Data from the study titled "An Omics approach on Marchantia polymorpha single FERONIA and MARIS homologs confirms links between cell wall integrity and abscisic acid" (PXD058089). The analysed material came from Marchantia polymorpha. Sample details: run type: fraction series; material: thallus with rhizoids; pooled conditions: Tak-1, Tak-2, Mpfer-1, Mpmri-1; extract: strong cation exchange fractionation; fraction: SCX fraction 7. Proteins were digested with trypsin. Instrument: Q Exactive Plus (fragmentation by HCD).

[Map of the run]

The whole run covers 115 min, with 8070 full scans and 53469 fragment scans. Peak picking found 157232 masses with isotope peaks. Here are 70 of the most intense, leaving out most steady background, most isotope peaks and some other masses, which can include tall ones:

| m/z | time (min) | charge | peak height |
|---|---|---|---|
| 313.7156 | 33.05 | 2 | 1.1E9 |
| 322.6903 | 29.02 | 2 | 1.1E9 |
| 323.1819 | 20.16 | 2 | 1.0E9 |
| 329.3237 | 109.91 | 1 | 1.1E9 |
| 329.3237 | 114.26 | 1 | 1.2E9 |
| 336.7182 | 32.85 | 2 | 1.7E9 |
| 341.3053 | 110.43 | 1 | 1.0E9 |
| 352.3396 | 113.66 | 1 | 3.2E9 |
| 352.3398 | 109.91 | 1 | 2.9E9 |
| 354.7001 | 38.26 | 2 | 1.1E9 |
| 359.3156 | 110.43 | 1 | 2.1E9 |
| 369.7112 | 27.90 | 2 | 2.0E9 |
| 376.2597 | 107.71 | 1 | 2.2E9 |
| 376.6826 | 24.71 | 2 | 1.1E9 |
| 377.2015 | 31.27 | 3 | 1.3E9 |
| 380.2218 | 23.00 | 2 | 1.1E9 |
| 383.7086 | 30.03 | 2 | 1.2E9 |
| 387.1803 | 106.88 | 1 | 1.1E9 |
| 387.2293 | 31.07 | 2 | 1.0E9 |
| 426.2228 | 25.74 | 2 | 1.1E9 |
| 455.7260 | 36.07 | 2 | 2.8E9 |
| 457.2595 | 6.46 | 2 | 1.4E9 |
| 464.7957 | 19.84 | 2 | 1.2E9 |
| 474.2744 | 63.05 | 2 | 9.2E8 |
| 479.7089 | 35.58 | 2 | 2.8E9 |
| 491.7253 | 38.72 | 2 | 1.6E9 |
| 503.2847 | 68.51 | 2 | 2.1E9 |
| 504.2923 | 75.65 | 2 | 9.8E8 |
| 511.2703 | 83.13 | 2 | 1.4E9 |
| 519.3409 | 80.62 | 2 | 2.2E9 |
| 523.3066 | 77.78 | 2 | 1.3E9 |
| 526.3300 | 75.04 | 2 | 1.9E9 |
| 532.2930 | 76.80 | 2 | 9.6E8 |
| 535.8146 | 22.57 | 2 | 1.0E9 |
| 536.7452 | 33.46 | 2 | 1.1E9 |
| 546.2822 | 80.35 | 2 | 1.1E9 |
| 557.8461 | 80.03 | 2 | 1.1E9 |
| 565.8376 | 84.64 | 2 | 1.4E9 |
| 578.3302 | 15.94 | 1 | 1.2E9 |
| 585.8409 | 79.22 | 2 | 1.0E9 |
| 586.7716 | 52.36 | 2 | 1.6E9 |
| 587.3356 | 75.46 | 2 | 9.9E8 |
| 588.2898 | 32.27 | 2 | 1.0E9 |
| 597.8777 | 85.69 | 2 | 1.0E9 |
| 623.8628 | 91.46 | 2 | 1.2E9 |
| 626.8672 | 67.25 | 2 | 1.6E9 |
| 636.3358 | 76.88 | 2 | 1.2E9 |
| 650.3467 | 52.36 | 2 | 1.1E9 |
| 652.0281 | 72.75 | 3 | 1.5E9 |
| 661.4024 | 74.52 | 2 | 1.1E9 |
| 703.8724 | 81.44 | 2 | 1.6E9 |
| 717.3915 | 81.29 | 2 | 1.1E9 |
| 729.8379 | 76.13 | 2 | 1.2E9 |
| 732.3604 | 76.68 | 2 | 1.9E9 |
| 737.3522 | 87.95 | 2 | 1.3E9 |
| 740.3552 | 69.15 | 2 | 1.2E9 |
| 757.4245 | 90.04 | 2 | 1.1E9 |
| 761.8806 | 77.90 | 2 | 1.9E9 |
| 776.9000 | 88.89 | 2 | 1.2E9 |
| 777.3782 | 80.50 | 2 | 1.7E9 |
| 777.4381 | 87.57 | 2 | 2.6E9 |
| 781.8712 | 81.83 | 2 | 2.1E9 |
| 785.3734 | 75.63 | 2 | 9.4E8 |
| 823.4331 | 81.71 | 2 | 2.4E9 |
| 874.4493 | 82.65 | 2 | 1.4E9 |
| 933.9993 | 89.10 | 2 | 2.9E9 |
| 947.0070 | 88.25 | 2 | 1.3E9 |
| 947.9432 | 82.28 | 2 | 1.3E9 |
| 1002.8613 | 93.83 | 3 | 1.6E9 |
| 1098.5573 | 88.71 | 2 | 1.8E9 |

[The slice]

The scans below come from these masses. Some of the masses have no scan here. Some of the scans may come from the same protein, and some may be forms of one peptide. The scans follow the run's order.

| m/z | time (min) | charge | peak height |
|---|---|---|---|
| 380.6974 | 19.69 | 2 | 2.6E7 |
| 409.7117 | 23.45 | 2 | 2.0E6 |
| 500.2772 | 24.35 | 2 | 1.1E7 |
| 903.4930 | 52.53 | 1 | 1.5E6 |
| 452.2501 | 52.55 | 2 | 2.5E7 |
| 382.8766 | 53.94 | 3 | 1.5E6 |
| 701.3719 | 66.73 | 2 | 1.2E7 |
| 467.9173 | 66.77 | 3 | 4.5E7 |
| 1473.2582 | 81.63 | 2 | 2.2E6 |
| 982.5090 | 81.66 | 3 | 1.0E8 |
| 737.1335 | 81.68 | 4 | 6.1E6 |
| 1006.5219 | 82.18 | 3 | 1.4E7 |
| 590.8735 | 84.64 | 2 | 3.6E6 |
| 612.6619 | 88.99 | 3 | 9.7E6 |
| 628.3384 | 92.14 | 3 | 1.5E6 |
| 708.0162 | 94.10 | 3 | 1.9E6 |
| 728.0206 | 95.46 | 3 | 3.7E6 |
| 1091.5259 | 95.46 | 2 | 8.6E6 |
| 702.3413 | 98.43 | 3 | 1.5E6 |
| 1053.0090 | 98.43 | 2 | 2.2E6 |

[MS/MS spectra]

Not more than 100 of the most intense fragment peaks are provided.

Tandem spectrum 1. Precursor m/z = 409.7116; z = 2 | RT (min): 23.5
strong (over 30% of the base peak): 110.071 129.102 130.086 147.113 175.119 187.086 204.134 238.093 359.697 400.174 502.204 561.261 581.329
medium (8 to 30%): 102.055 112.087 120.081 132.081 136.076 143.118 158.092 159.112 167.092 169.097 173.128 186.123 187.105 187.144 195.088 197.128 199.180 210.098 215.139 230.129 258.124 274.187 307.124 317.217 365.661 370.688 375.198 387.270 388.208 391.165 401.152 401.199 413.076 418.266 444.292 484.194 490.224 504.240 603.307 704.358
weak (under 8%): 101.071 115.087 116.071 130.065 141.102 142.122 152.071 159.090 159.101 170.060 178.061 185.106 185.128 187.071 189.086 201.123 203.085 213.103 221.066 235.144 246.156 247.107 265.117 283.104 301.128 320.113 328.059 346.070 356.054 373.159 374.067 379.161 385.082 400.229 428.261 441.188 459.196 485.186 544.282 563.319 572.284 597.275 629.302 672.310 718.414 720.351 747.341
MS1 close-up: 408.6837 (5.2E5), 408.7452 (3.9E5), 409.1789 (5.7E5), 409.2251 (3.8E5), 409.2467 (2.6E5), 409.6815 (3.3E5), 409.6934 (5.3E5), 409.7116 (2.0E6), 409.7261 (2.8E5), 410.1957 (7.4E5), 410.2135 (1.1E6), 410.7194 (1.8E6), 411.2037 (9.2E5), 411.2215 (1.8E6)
Fragment matches: none made
ID: none found

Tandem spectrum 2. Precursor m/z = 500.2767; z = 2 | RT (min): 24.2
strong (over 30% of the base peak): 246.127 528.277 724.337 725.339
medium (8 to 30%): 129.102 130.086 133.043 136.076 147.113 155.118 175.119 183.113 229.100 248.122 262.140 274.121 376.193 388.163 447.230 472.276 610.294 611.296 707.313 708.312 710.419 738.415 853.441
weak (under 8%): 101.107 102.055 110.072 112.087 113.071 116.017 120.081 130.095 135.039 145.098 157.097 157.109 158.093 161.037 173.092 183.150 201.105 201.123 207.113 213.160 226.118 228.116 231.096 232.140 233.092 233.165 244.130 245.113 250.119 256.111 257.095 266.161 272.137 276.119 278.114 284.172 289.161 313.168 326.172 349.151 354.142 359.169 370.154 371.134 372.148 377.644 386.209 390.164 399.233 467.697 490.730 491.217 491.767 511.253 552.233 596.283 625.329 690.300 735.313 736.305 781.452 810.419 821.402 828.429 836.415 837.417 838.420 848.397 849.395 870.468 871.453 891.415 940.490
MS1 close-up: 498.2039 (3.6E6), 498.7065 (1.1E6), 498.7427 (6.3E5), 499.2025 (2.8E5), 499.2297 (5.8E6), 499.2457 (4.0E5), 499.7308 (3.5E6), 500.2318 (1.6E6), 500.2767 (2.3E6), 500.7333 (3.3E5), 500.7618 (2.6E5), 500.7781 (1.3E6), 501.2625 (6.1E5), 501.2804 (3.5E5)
Fragment matches: y1 +K (147.113); y2 +D (262.140); y4 +PL (472.276); b3 +RIE (399.233); b4 +E (528.277); b5 +P (625.329); b5^2 (313.168); b6 +L (738.415); b7 +D (853.441); y1-H2O (129.102); y1-NH3 (130.086); y2-H2O (244.130); y2-NH3 (245.113); b4-NH3 (511.253); b7-NH3 (836.415); a6 (710.419); precursor-NH3^2 (491.767); PLD internal (326.172); immonium K (101.107); immonium E (102.055); immonium R-NH3 (112.087)
ID: RIEEPLDK
Estimated confidence: 99%
Another precursor seems to contribute: C[+57.0215]LNYASGGR/2 at m/z 499.23, with y1 (175.119); y2 (232.140); b2 (274.121); y3 (289.161); y4 (376.193); b3 (388.163); y5 (447.230); y6 (610.294); y7 (724.337); y8 (837.417)

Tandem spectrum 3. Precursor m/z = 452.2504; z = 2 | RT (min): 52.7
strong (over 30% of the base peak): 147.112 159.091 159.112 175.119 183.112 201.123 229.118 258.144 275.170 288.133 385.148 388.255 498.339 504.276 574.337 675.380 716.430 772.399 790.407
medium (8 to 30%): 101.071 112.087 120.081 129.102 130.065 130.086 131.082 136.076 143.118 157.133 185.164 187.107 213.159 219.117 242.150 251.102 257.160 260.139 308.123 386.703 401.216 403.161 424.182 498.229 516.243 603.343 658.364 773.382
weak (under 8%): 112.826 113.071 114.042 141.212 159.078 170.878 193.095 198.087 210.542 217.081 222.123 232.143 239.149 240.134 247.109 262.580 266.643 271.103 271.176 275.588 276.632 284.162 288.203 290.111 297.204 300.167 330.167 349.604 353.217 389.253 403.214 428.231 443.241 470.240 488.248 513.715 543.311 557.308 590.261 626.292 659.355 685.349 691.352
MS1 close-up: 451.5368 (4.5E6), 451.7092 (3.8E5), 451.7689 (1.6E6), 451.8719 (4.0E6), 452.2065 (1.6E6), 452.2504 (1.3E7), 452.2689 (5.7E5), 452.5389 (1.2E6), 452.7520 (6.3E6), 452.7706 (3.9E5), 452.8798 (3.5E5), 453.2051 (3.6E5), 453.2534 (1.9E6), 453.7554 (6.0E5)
Fragment matches: y1 +K (147.112); y2 +Q (275.170); y3 +L (388.255); y4 +W (574.337); y5 +T (675.380); y6 +D (790.407); b2 +LD (229.118); b3 +T (330.167); b4 +W (516.243); y1-H2O (129.102); y1-NH3 (130.086); y2-H2O (257.160); y2-NH3 (258.144); y4-NH3 (557.308); y6-H2O (772.399); y6-NH3 (773.382); y6-H2O^2 (386.703); b4-H2O (498.229); a2 (201.123); a4 (488.248); precursor-H2O^2 (443.241); DT internal (217.081); LQ internal (242.150); TW-CO internal (260.139); TW internal (288.133); DTW-H2O internal (385.148); TWL internal (401.216); DTW internal (403.161); WLQ internal (428.231); immonium Q (101.071); immonium W (159.091)
ID: LDTWLQK
Estimated confidence: 99%

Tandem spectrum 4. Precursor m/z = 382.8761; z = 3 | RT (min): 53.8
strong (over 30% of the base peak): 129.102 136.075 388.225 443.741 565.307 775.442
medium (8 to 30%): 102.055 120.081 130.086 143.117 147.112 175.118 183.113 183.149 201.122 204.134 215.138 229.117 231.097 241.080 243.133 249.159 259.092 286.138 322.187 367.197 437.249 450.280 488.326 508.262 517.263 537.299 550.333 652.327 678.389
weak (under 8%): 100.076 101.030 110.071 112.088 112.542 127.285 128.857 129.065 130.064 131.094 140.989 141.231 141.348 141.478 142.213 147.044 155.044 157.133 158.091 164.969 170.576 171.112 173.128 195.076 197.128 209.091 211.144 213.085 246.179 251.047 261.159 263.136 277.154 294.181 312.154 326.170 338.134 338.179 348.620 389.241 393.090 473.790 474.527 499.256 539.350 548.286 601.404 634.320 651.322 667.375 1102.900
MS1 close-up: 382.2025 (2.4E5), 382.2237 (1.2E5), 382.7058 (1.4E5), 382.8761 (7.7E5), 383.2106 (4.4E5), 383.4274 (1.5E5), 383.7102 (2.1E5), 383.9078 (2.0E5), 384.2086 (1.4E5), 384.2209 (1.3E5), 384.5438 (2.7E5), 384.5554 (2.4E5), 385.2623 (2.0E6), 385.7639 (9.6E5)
Fragment matches: y1 +R (175.118); y2 +F (322.187); y3 +K (450.280); y4 +D (565.307); y5 +L (678.389); y6 +P (775.442); y6^2 (388.225); y8^2 +EE (517.263); b2 +IE (243.133); y1-NH3 (158.091); y4-NH3 (548.286); y7-H2O^2 (443.741); y8-H2O^2 (508.262); a2 (215.138); PLD internal (326.170); immonium E (102.055); immonium R-NH3 (112.088); immonium F (120.081)
ID: IEEPLDKFR
Estimated confidence: 99%

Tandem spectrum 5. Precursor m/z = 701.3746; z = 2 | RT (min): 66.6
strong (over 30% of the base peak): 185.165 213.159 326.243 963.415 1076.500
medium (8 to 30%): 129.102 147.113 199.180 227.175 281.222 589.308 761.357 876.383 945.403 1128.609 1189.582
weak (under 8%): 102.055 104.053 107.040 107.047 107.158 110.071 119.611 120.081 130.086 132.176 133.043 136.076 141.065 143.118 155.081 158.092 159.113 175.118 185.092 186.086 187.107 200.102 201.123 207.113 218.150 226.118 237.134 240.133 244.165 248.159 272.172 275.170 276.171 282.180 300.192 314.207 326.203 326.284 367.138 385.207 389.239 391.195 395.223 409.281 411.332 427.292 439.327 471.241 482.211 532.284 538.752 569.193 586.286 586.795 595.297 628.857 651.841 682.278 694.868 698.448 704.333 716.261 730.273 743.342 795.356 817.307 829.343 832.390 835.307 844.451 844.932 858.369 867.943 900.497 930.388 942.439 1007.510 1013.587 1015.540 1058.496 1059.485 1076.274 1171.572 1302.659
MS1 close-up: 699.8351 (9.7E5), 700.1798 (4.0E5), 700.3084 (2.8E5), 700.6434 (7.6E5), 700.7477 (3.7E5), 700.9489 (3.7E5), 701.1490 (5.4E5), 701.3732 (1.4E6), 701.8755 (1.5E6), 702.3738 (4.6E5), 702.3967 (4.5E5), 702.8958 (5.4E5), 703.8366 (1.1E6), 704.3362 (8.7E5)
Fragment matches: y1 +K (147.113); y2 +T (248.159); y4 +HF (532.284); y5 +G (589.308); y6 +N[+0.9840] (704.333); y7 +G (761.357); y8 +D (876.383); y9 +S (963.415); y9^2 (482.211); y10 +L (1076.500); y10^2 (538.752); y11 +L (1189.582); y11^2 (595.297); y12 +L (1302.659); y12^2 (651.841); b2 +VL (213.159); b3 +L (326.243); b4 +L (439.327); b10 (1007.510); y1-H2O (129.102); y1-NH3 (130.086); y7-H2O (743.342); y8-H2O (858.369); y9-H2O (945.403); y10-H2O (1058.496); y11-H2O (1171.572); y11-H2O^2 (586.286); a2 (185.165); a4 (411.332); LL-CO internal (199.180); LS internal (201.123); LL internal (227.175); LLS internal (314.207); GN[+0.9840]GH internal (367.138); LLLS internal (427.292); immonium H (110.071); immonium F (120.081)
ID: VLLLSDGN[+0.9840]GHFTK
Estimated confidence: 99%

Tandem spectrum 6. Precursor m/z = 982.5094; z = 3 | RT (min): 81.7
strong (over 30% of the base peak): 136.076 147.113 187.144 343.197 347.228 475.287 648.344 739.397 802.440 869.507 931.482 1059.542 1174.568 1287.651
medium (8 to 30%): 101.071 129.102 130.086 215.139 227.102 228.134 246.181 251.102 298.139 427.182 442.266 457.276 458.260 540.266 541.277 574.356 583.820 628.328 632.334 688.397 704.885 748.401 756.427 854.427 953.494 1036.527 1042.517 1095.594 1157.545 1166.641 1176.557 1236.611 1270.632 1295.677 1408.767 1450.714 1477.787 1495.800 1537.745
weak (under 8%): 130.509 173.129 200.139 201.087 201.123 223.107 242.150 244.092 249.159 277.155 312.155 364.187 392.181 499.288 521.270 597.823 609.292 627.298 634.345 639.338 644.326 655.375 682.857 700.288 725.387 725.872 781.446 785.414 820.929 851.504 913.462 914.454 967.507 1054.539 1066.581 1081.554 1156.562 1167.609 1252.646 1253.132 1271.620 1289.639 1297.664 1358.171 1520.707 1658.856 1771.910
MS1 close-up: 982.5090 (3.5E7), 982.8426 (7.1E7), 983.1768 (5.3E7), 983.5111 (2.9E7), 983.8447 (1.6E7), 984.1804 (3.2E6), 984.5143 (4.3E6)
Fragment matches: y1 +K (147.113); y2 +V (246.181); y3 +T (347.228); y4 +Q (475.287); y5 +V (574.356); y6 +N (688.397); y7 +N (802.440); y8 +E (931.482); y9 +Q (1059.542); y10 +D (1174.568); y11 +L (1287.651); y11^2 (644.326); y12 +Y (1450.714); y13 +S (1537.745); b2 +TI (215.139); b3 +Q (343.197); b4 +V (442.266); b5 +G (499.288); b6 +E (628.328); b7 +K (756.427); b8 +L (869.507); b10 +PE (1095.594); b11 +A (1166.641); b11^2 (583.820); b12 +E (1295.677); b12^2 (648.344); b13 +L (1408.767); b13^2 (704.885); b14 +S (1495.800); b14^2 (748.401); b15 +Y (1658.856); y1-H2O (129.102); y1-NH3 (130.086); y4-H2O (457.276); y4-NH3 (458.260); y7-NH3 (785.414); y8-NH3 (914.454); y9-NH3 (1042.517); y9-H2O^2 (521.270); y10-H2O (1156.562); y10-NH3 (1157.545); y11-NH3 (1270.632); y13-NH3 (1520.707); b7-NH3 (739.397); b8-H2O (851.504); b12-H2O^2 (639.338); b14-H2O (1477.787); b15-H2O^2 (820.929); a2 (187.144); LS-CO internal (173.129); QV-CO internal (200.139); EA internal (201.087); LS internal (201.123); SY-CO internal (223.107); PE internal (227.102); QV internal (228.134); IQ internal (242.150); DQ internal (244.092); YL-CO internal (249.159); SY internal (251.102); YL internal (277.155); PEA internal (298.139); LSY internal (364.187); YLD internal (392.181); PEAE internal (427.182); PEAEL internal (540.266); PEAELS internal (627.298); immonium Q (101.071); immonium Y (136.076)
ID: TIQVGEKLPEAELSYLDQENNVQTVK
Estimated confidence: 99%

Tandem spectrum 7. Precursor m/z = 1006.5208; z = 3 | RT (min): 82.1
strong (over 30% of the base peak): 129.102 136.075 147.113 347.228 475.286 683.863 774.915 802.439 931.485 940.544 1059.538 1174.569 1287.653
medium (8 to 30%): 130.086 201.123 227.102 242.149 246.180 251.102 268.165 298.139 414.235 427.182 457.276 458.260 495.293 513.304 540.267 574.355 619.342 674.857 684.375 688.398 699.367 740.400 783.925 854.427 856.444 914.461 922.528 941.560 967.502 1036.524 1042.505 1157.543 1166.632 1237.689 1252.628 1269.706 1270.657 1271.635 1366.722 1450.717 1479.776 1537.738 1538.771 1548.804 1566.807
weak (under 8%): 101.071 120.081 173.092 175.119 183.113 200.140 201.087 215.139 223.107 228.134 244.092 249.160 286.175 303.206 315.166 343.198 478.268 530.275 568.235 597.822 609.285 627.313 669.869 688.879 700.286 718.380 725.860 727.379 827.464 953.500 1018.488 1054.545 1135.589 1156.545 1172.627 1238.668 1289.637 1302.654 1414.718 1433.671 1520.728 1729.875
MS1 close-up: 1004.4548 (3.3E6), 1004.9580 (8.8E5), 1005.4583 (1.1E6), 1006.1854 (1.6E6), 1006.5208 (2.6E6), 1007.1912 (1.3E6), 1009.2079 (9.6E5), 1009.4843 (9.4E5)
Fragment matches: y1 +K (147.113); y2 +V (246.180); y3 +T (347.228); y4 +Q (475.286); y5 +V (574.355); y6 +N (688.398); y7 +N (802.439); y8 +E (931.485); y9 +Q (1059.538); y9^2 (530.275); y10 +D (1174.569); y11 +L (1287.653); y12 +Y (1450.717); y12^2 (725.860); y13 +S (1537.738); y22^2 (1252.628); b2 +AT (173.092); b3 +I (286.175); b4 +Q (414.235); b5 +V (513.304); b7 +GE (699.367); b8 +K (827.464); b9 +L (940.544); b11 +PE (1166.632); b12 +A (1237.689); b12^2 (619.342); b13 +E (1366.722); b13^2 (683.863); b14^2 +L (740.400); b15^2 +S (783.925); b23^2 (1271.635); y1-H2O (129.102); y1-NH3 (130.086); y4-H2O (457.276); y4-NH3 (458.260); y8-NH3 (914.461); y9-NH3 (1042.505); y10-H2O (1156.545); y10-NH3 (1157.543); y12-NH3 (1433.671); y13-NH3 (1520.728); b3-H2O (268.165); b5-H2O (495.293); b9-H2O (922.528); b13-H2O^2 (674.857); b15-H2O^2 (774.915); b16-H2O^2 (856.444); LS-H2O internal (183.113); QV-CO internal (200.140); EA internal (201.087); LS internal (201.123); TI internal (215.139); SY-CO internal (223.107); PE internal (227.102); QV internal (228.134); IQ internal (242.149); DQ internal (244.092); SY internal (251.102); PEA internal (298.139); GEK internal (315.166); TIQ internal (343.198); PEAE internal (427.182); PEAEL internal (540.267); immonium Q (101.071); immonium Y (136.075)
ID: ATIQVGEKLPEAELSYLDQENNVQTVK isolated at M+1
Estimated confidence: 99%

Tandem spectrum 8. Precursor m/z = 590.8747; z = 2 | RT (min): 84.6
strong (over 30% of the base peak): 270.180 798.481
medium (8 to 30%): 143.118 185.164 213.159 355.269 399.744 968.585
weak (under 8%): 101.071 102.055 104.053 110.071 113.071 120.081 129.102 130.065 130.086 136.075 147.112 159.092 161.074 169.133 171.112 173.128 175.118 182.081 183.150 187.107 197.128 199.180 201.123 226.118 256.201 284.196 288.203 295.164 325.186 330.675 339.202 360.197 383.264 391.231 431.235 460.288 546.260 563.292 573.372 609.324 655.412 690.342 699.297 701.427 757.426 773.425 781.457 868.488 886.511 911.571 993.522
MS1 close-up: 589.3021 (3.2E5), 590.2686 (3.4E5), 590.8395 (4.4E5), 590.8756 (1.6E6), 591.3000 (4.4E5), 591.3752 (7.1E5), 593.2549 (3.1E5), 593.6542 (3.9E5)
Fragment matches: y1 +R (175.118); y2 +L (288.203); y4 +TA (460.288); y5 +I (573.372); y6 +Q (701.427); y7 +P (798.481); y7^2 (399.744); y8 +I (911.571); y9 +G (968.585); b2 +VL (213.159); b3 +G (270.180); b4 +I (383.264); y7-NH3 (781.457); y7-NH3^2 (391.231); a2 (185.164); a4 (355.269); LG-CO internal (143.118); LG internal (171.112); PQ internal (226.118); LGI internal (284.196); IPQ internal (339.202); immonium Q (101.071)
ID: VLGIPQITALR
Estimated confidence: 99%

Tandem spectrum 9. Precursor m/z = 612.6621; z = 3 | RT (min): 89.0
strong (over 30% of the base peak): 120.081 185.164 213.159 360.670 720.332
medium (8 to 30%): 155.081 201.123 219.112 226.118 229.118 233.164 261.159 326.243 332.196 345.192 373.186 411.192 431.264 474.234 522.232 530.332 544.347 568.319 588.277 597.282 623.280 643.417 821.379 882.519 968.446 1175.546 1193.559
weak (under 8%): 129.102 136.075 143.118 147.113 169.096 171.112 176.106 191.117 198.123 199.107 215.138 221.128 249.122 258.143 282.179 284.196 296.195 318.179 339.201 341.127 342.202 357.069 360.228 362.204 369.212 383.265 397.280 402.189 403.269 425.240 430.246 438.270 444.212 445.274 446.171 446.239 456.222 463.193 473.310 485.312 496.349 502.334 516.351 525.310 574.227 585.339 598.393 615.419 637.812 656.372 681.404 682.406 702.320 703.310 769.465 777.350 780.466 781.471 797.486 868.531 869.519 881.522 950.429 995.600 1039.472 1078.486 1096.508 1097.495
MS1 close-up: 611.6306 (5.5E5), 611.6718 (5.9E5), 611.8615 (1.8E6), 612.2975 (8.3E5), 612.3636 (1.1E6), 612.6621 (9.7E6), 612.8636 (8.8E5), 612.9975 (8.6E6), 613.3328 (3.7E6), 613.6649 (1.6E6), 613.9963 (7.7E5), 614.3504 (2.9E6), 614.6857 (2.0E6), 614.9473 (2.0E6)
Fragment matches: y1 +K (147.113); y3 +SQ (362.204); y4 +C[+57.0215] (522.232); y5 +T (623.280); y6 +P (720.332); y6^2 (360.670); y7 +T (821.379); y7^2 (411.192); y8 +F (968.446); y10 +GA (1096.508); y11 +P (1193.559); y11^2 (597.282); b2 +IV (213.159); b3 +L (326.243); b4 +F (473.310); b5 +A (544.347); b6 +V (643.417); b8 +PG (797.486); b9 +A (868.531); y1-H2O (129.102); y2-NH3 (258.143); y6-H2O (702.320); y6-NH3 (703.310); y7-H2O^2 (402.189); y8-H2O (950.429); y10-H2O (1078.486); y11-H2O (1175.546); y11-H2O^2 (588.277); y12-H2O^2 (637.812); a2 (185.164); a5 (516.351); a6 (615.419); AV-CO internal (143.118); PG internal (155.081); AV internal (171.112); FA-CO internal (191.117); TP internal (199.107); FA internal (219.112); FT-CO internal (221.128); PGA internal (226.118); LF-CO internal (233.164); FT internal (249.122); LF internal (261.159); FAV internal (318.179); LFA internal (332.196); VLF internal (360.228); PGAF internal (373.186); VLFA internal (431.264); PTC[+57.0215]S internal (446.171); PGAFT internal (474.234); PTC[+57.0215]SQ internal (574.227); immonium F (120.081)
ID: IVLFAVPGAFTPTC[+57.0215]SQK
Estimated confidence: 99%

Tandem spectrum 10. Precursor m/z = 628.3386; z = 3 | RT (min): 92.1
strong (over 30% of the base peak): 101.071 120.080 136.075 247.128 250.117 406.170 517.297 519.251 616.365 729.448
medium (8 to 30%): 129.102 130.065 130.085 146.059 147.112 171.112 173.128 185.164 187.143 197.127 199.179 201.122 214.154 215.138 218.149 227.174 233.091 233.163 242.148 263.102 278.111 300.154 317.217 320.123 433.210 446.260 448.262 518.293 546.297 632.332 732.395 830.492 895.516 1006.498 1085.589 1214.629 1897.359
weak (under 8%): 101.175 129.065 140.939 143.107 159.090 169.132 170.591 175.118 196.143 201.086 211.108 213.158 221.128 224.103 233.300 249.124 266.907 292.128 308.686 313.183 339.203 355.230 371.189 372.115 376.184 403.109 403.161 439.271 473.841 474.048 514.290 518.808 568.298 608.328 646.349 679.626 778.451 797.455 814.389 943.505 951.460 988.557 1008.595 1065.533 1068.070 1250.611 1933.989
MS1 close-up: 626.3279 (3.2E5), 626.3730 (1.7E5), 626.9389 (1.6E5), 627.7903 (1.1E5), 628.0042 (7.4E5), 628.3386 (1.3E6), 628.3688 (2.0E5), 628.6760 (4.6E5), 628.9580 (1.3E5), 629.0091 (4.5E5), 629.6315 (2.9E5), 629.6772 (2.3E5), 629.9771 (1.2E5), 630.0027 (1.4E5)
Fragment matches: none made
ID: unknown

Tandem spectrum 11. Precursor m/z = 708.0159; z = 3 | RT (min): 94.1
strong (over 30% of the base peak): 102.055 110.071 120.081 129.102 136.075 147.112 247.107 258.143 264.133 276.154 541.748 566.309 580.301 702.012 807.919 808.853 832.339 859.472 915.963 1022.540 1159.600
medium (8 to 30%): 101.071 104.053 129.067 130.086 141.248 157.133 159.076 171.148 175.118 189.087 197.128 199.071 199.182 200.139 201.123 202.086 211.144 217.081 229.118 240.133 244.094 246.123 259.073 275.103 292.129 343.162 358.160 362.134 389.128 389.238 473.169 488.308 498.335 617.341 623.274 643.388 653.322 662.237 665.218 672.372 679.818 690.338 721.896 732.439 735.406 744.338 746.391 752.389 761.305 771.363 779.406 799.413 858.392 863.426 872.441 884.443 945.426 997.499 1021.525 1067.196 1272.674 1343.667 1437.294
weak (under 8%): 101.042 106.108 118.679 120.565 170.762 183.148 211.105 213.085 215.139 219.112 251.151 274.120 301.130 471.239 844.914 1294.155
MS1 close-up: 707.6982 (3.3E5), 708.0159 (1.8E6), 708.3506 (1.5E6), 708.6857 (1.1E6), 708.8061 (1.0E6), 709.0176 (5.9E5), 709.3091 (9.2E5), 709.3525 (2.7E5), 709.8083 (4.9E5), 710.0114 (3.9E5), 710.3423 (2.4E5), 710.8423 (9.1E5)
Fragment matches: y1 +K (147.112); y2 +E (276.154); y3 +I (389.238); y4 +V (488.308); y5 +E (617.341); y6 +E (746.391); y7 +L (859.472); y8 +Y (1022.540); y9 +H (1159.600); y9^2 (580.301); y10 +I (1272.674); y11^2 +A (672.372); y12^2 +V (721.896); y13^2 +D (779.406); y14^2 +G (807.919); y15^2 +E (872.441); y16^2 +S (915.963); y17^2 +Y (997.499); b2 +QY (292.129); y1-H2O (129.102); y1-NH3 (130.086); y2-H2O (258.143); y14-NH3^2 (799.413); y15-H2O^2 (863.426); b2-H2O (274.120); b2-NH3 (275.103); b3-NH3 (362.134); b6-H2O (662.237); b7-H2O (761.305); b8-H2O (832.339); b9-H2O (945.426); b10-H2O^2 (541.748); b11-H2O^2 (623.274); b12-H2O^2 (679.818); b13-H2O^2 (744.338); b14-H2O^2 (808.853); b15-H2O^2 (858.392); a1 (101.071); a2 (264.133); precursor-H2O^3 (702.012); SE-CO internal (189.087); SE-H2O internal (199.071); EV-CO internal (201.123); EV-H2O internal (211.105); SE internal (217.081); EV internal (229.118); IH internal (251.151); HY internal (301.130); GDVA internal (343.162); EEV internal (358.160); SEGD internal (389.128); immonium E (102.055); immonium H (110.071); immonium Y (136.075)
ID: QYSEGDVAIHYLEEVIEK
Estimated confidence: 99%

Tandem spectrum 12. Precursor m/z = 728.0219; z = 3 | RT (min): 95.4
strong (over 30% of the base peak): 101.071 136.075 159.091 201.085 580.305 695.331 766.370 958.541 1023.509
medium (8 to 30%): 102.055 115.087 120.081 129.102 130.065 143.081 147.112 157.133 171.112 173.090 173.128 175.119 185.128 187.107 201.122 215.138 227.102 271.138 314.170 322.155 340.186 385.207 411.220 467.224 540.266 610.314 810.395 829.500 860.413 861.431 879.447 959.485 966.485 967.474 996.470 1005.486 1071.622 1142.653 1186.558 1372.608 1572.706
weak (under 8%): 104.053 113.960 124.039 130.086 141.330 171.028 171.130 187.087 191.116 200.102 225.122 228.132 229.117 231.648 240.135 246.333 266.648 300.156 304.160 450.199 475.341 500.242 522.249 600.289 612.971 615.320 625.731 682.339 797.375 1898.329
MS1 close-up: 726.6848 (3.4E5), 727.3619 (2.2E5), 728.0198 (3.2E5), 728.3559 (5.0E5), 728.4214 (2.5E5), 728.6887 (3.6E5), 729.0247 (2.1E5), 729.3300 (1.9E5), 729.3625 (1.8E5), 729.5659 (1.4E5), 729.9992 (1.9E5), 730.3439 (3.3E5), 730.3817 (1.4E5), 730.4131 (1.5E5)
Fragment matches: y1 +R (175.119); y2 +E (304.160); y3 +Y (467.224); y4 +L (580.305); y5 +D (695.331); y6 +A (766.370); y7 +L (879.447); y8 +S (966.485); y9 +G (1023.509); y10 +Y (1186.558); y13 +AEW (1572.706); b2 +AA (143.081); b3 +Q (271.138); b6 +PEL (610.314); b8 +AE (810.395); b9 +W (996.470); y3-NH3 (450.199); y7-H2O (861.431); y9-H2O (1005.486); a2 (115.087); LA-CO internal (157.133); AE-CO internal (173.090); SL-CO internal (173.128); LA internal (185.128); AQ internal (200.102); AE internal (201.085); SL internal (201.122); PE internal (227.102); DL internal (229.117); LAD internal (300.156); ELA internal (314.170); PEL internal (340.186); PELA internal (411.220); PELAE internal (540.266); immonium Q (101.071); immonium E (102.055); immonium Y (136.075); immonium W (159.091)
ID: AAQPELAEWYGSLADLYER
Estimated confidence: 99%

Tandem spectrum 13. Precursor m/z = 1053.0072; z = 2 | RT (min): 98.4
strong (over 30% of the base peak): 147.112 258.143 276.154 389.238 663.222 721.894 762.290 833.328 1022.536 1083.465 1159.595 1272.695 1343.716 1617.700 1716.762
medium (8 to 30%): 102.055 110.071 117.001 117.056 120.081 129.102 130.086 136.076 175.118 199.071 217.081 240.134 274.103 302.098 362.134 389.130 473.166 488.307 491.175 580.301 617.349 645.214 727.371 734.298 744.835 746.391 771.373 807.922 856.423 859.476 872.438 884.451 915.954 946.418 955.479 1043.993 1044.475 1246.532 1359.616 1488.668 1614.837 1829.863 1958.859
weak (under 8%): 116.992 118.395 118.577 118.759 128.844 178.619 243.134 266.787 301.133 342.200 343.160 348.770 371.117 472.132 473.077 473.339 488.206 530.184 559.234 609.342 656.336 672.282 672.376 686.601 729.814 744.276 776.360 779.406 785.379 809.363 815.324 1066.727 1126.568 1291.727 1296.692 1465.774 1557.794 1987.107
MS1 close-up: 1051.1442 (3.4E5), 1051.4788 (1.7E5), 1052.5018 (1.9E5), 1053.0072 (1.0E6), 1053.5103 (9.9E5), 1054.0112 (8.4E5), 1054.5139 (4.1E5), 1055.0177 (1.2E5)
Relative to scan 11, the neutral mass is about 17.03 Da lighter. Recurring here: that scan's y9, y9^2, y10, y12^2, y13^2, y14^2, y15^2 and y16^2.
Fragment matches: y1 +K (147.112); y2 +E (276.154); y3 +I (389.238); y4 +V (488.307); y5 +E (617.349); y6 +E (746.391); y7 +L (859.476); y8 +Y (1022.536); y9 +H (1159.595); y9^2 (580.301); y10 +I (1272.695); y11 +A (1343.716); y12^2 +V (721.894); y13 +D (1557.794); y13^2 (779.406); y14 +G (1614.837); y14^2 (807.922); y15^2 +E (872.438); y16^2 +S (915.954); b3 +[-17.0265]-QYS (362.134); b4 +E (491.175); b6 +GD (663.222); b7 +V (762.290); b8 +A (833.328); b9 +I (946.418); b10 +H (1083.465); b11 +Y (1246.532); b12 +L (1359.616); b13 +E (1488.668); b13^2 (744.835); b14 +E (1617.700); b14^2 (809.363); b15 +V (1716.762); b16 +I (1829.863); y1-H2O (129.102); y1-NH3 (130.086); y2-H2O (258.143); b4-H2O (473.166); b5-H2O (530.184); b6-H2O (645.214); b7-H2O (744.276); b8-H2O (815.324); a7 (734.298); precursor-H2O^2 (1043.993); SE-H2O internal (199.071); SE internal (217.081); LE internal (243.134); SEG internal (274.103); EGD internal (302.098); EVI internal (342.200); GDVA internal (343.160); SEGD internal (389.130); immonium E (102.055); immonium H (110.071); immonium Y (136.076)
ID: [-17.0265]-QYSEGDVAIHYLEEVIEK
Estimated confidence: 99%

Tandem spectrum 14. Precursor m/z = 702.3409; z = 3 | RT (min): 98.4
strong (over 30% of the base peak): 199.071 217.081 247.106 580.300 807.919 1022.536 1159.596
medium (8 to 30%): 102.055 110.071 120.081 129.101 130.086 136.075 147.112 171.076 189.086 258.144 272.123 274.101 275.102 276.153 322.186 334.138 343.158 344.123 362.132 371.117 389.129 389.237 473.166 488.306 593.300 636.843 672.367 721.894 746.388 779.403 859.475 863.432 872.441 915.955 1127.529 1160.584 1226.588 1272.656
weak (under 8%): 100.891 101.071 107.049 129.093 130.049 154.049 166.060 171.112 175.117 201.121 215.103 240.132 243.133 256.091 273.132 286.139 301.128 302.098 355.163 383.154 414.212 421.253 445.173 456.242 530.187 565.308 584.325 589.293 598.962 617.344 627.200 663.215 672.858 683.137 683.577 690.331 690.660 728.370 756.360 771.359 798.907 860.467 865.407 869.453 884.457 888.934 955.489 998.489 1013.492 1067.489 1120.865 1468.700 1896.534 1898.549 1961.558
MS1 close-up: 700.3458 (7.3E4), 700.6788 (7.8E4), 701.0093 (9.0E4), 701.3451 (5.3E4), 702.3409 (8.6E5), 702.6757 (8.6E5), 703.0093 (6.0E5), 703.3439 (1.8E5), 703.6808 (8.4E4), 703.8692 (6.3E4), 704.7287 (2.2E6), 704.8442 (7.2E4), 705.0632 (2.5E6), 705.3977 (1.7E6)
Same neutral mass as scan 13, at another charge and at about the same time. Shared peaks include scan 13's y8, y9, y9^2, y12^2, y13^2, y14^2, y15^2 and y16^2.
Fragment matches: y1 +K (147.112); y2 +E (276.153); y3 +I (389.237); y4 +V (488.306); y5 +E (617.344); y6 +E (746.388); y7 +L (859.475); y8 +Y (1022.536); y9 +H (1159.596); y9^2 (580.300); y10^2 +I (636.843); y11^2 +A (672.367); y12^2 +V (721.894); y13^2 +D (779.403); y14^2 +G (807.919); y15^2 +E (872.441); y16^2 +S (915.955); b2 +[-17.0265]-QY (275.102); b3 +S (362.132); b6 +EGD (663.215); y1-H2O (129.101); y1-NH3 (130.086); y2-H2O (258.144); y14-H2O^2 (798.907); y15-H2O^2 (863.432); b3-H2O (344.123); b4-H2O (473.166); b5-H2O (530.187); a2 (247.106); a3 (334.138); VA internal (171.112); SE-CO internal (189.086); SE-H2O internal (199.071); DV internal (215.103); SE internal (217.081); LE internal (243.133); SEG-H2O internal (256.091); GDV internal (272.123); HY-CO internal (273.132); SEG internal (274.101); DVA internal (286.139); HY internal (301.128); EGD internal (302.098); AIH internal (322.186); GDVA internal (343.158); SEGD internal (389.129); IHY internal (414.212); VAIH internal (421.253); immonium Q (101.071); immonium E (102.055); immonium H (110.071); immonium Y (136.075)
ID: [-17.0265]-QYSEGDVAIHYLEEVIEK
Estimated confidence: 99%

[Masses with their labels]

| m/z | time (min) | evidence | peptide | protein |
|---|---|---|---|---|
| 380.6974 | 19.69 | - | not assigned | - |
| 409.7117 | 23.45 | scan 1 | not assigned | - |
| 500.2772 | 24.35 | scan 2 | RIEEPLDK | PCI domain-containing protein (A0A176WPN3) |
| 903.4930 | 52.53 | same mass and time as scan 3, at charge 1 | LDTWLQK | PCI domain-containing protein (A0A176WPN3) |
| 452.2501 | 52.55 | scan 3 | LDTWLQK | PCI domain-containing protein (A0A176WPN3) |
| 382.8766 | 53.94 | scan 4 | IEEPLDKFR | PCI domain-containing protein (A0A176WPN3) |
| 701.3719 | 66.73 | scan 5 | VLLLSDGN[+0.9840]GHFTK | peptidylprolyl isomerase (A0A176W0D8) |
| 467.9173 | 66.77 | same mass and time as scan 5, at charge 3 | VLLLSDGN[+0.9840]GHFTK | peptidylprolyl isomerase (A0A176W0D8) |
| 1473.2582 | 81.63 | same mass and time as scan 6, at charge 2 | TIQVGEKLPEAELSYLDQENNVQTVK | peptidylprolyl isomerase (A0A176W0D8) |
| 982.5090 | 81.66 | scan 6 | TIQVGEKLPEAELSYLDQENNVQTVK | peptidylprolyl isomerase (A0A176W0D8) |
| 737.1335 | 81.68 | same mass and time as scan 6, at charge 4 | TIQVGEKLPEAELSYLDQENNVQTVK | peptidylprolyl isomerase (A0A176W0D8) |
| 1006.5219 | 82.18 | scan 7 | ATIQVGEKLPEAELSYLDQENNVQTVK isolated at M+1 | peptidylprolyl isomerase (A0A176W0D8) |
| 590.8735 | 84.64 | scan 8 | VLGIPQITALR | PCI domain-containing protein (A0A176WPN3) |
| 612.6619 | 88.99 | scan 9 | IVLFAVPGAFTPTC[+57.0215]SQK | peptidylprolyl isomerase (A0A176W0D8) |
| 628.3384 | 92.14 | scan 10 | not assigned | - |
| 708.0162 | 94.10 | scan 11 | QYSEGDVAIHYLEEVIEK | PCI domain-containing protein (A0A176WPN3) |
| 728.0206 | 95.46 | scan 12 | AAQPELAEWYGSLADLYER | PCI domain-containing protein (A0A176WPN3) |
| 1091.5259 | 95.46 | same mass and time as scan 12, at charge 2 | AAQPELAEWYGSLADLYER | PCI domain-containing protein (A0A176WPN3) |
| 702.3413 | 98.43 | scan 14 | [-17.0265]-QYSEGDVAIHYLEEVIEK | PCI domain-containing protein (A0A176WPN3) |
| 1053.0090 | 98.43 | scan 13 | [-17.0265]-QYSEGDVAIHYLEEVIEK | PCI domain-containing protein (A0A176WPN3) |

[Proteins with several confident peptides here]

- Scans 2, 3, 4, 8, 11, 12, 13 and 14: 6 peptides of PCI domain-containing protein (AXG93_3472s1100, A0A176WPN3). These scans cover residues 12-30, 85-102, 110-119, 364-374 and 377-383 of its 401 residues.
- Scans 5, 6, 7 and 9: 4 peptides of peptidylprolyl isomerase (AXG93_1406s1220, A0A176W0D8). These scans cover residues 149-175, 185-201 and 245-257 of its 427 residues.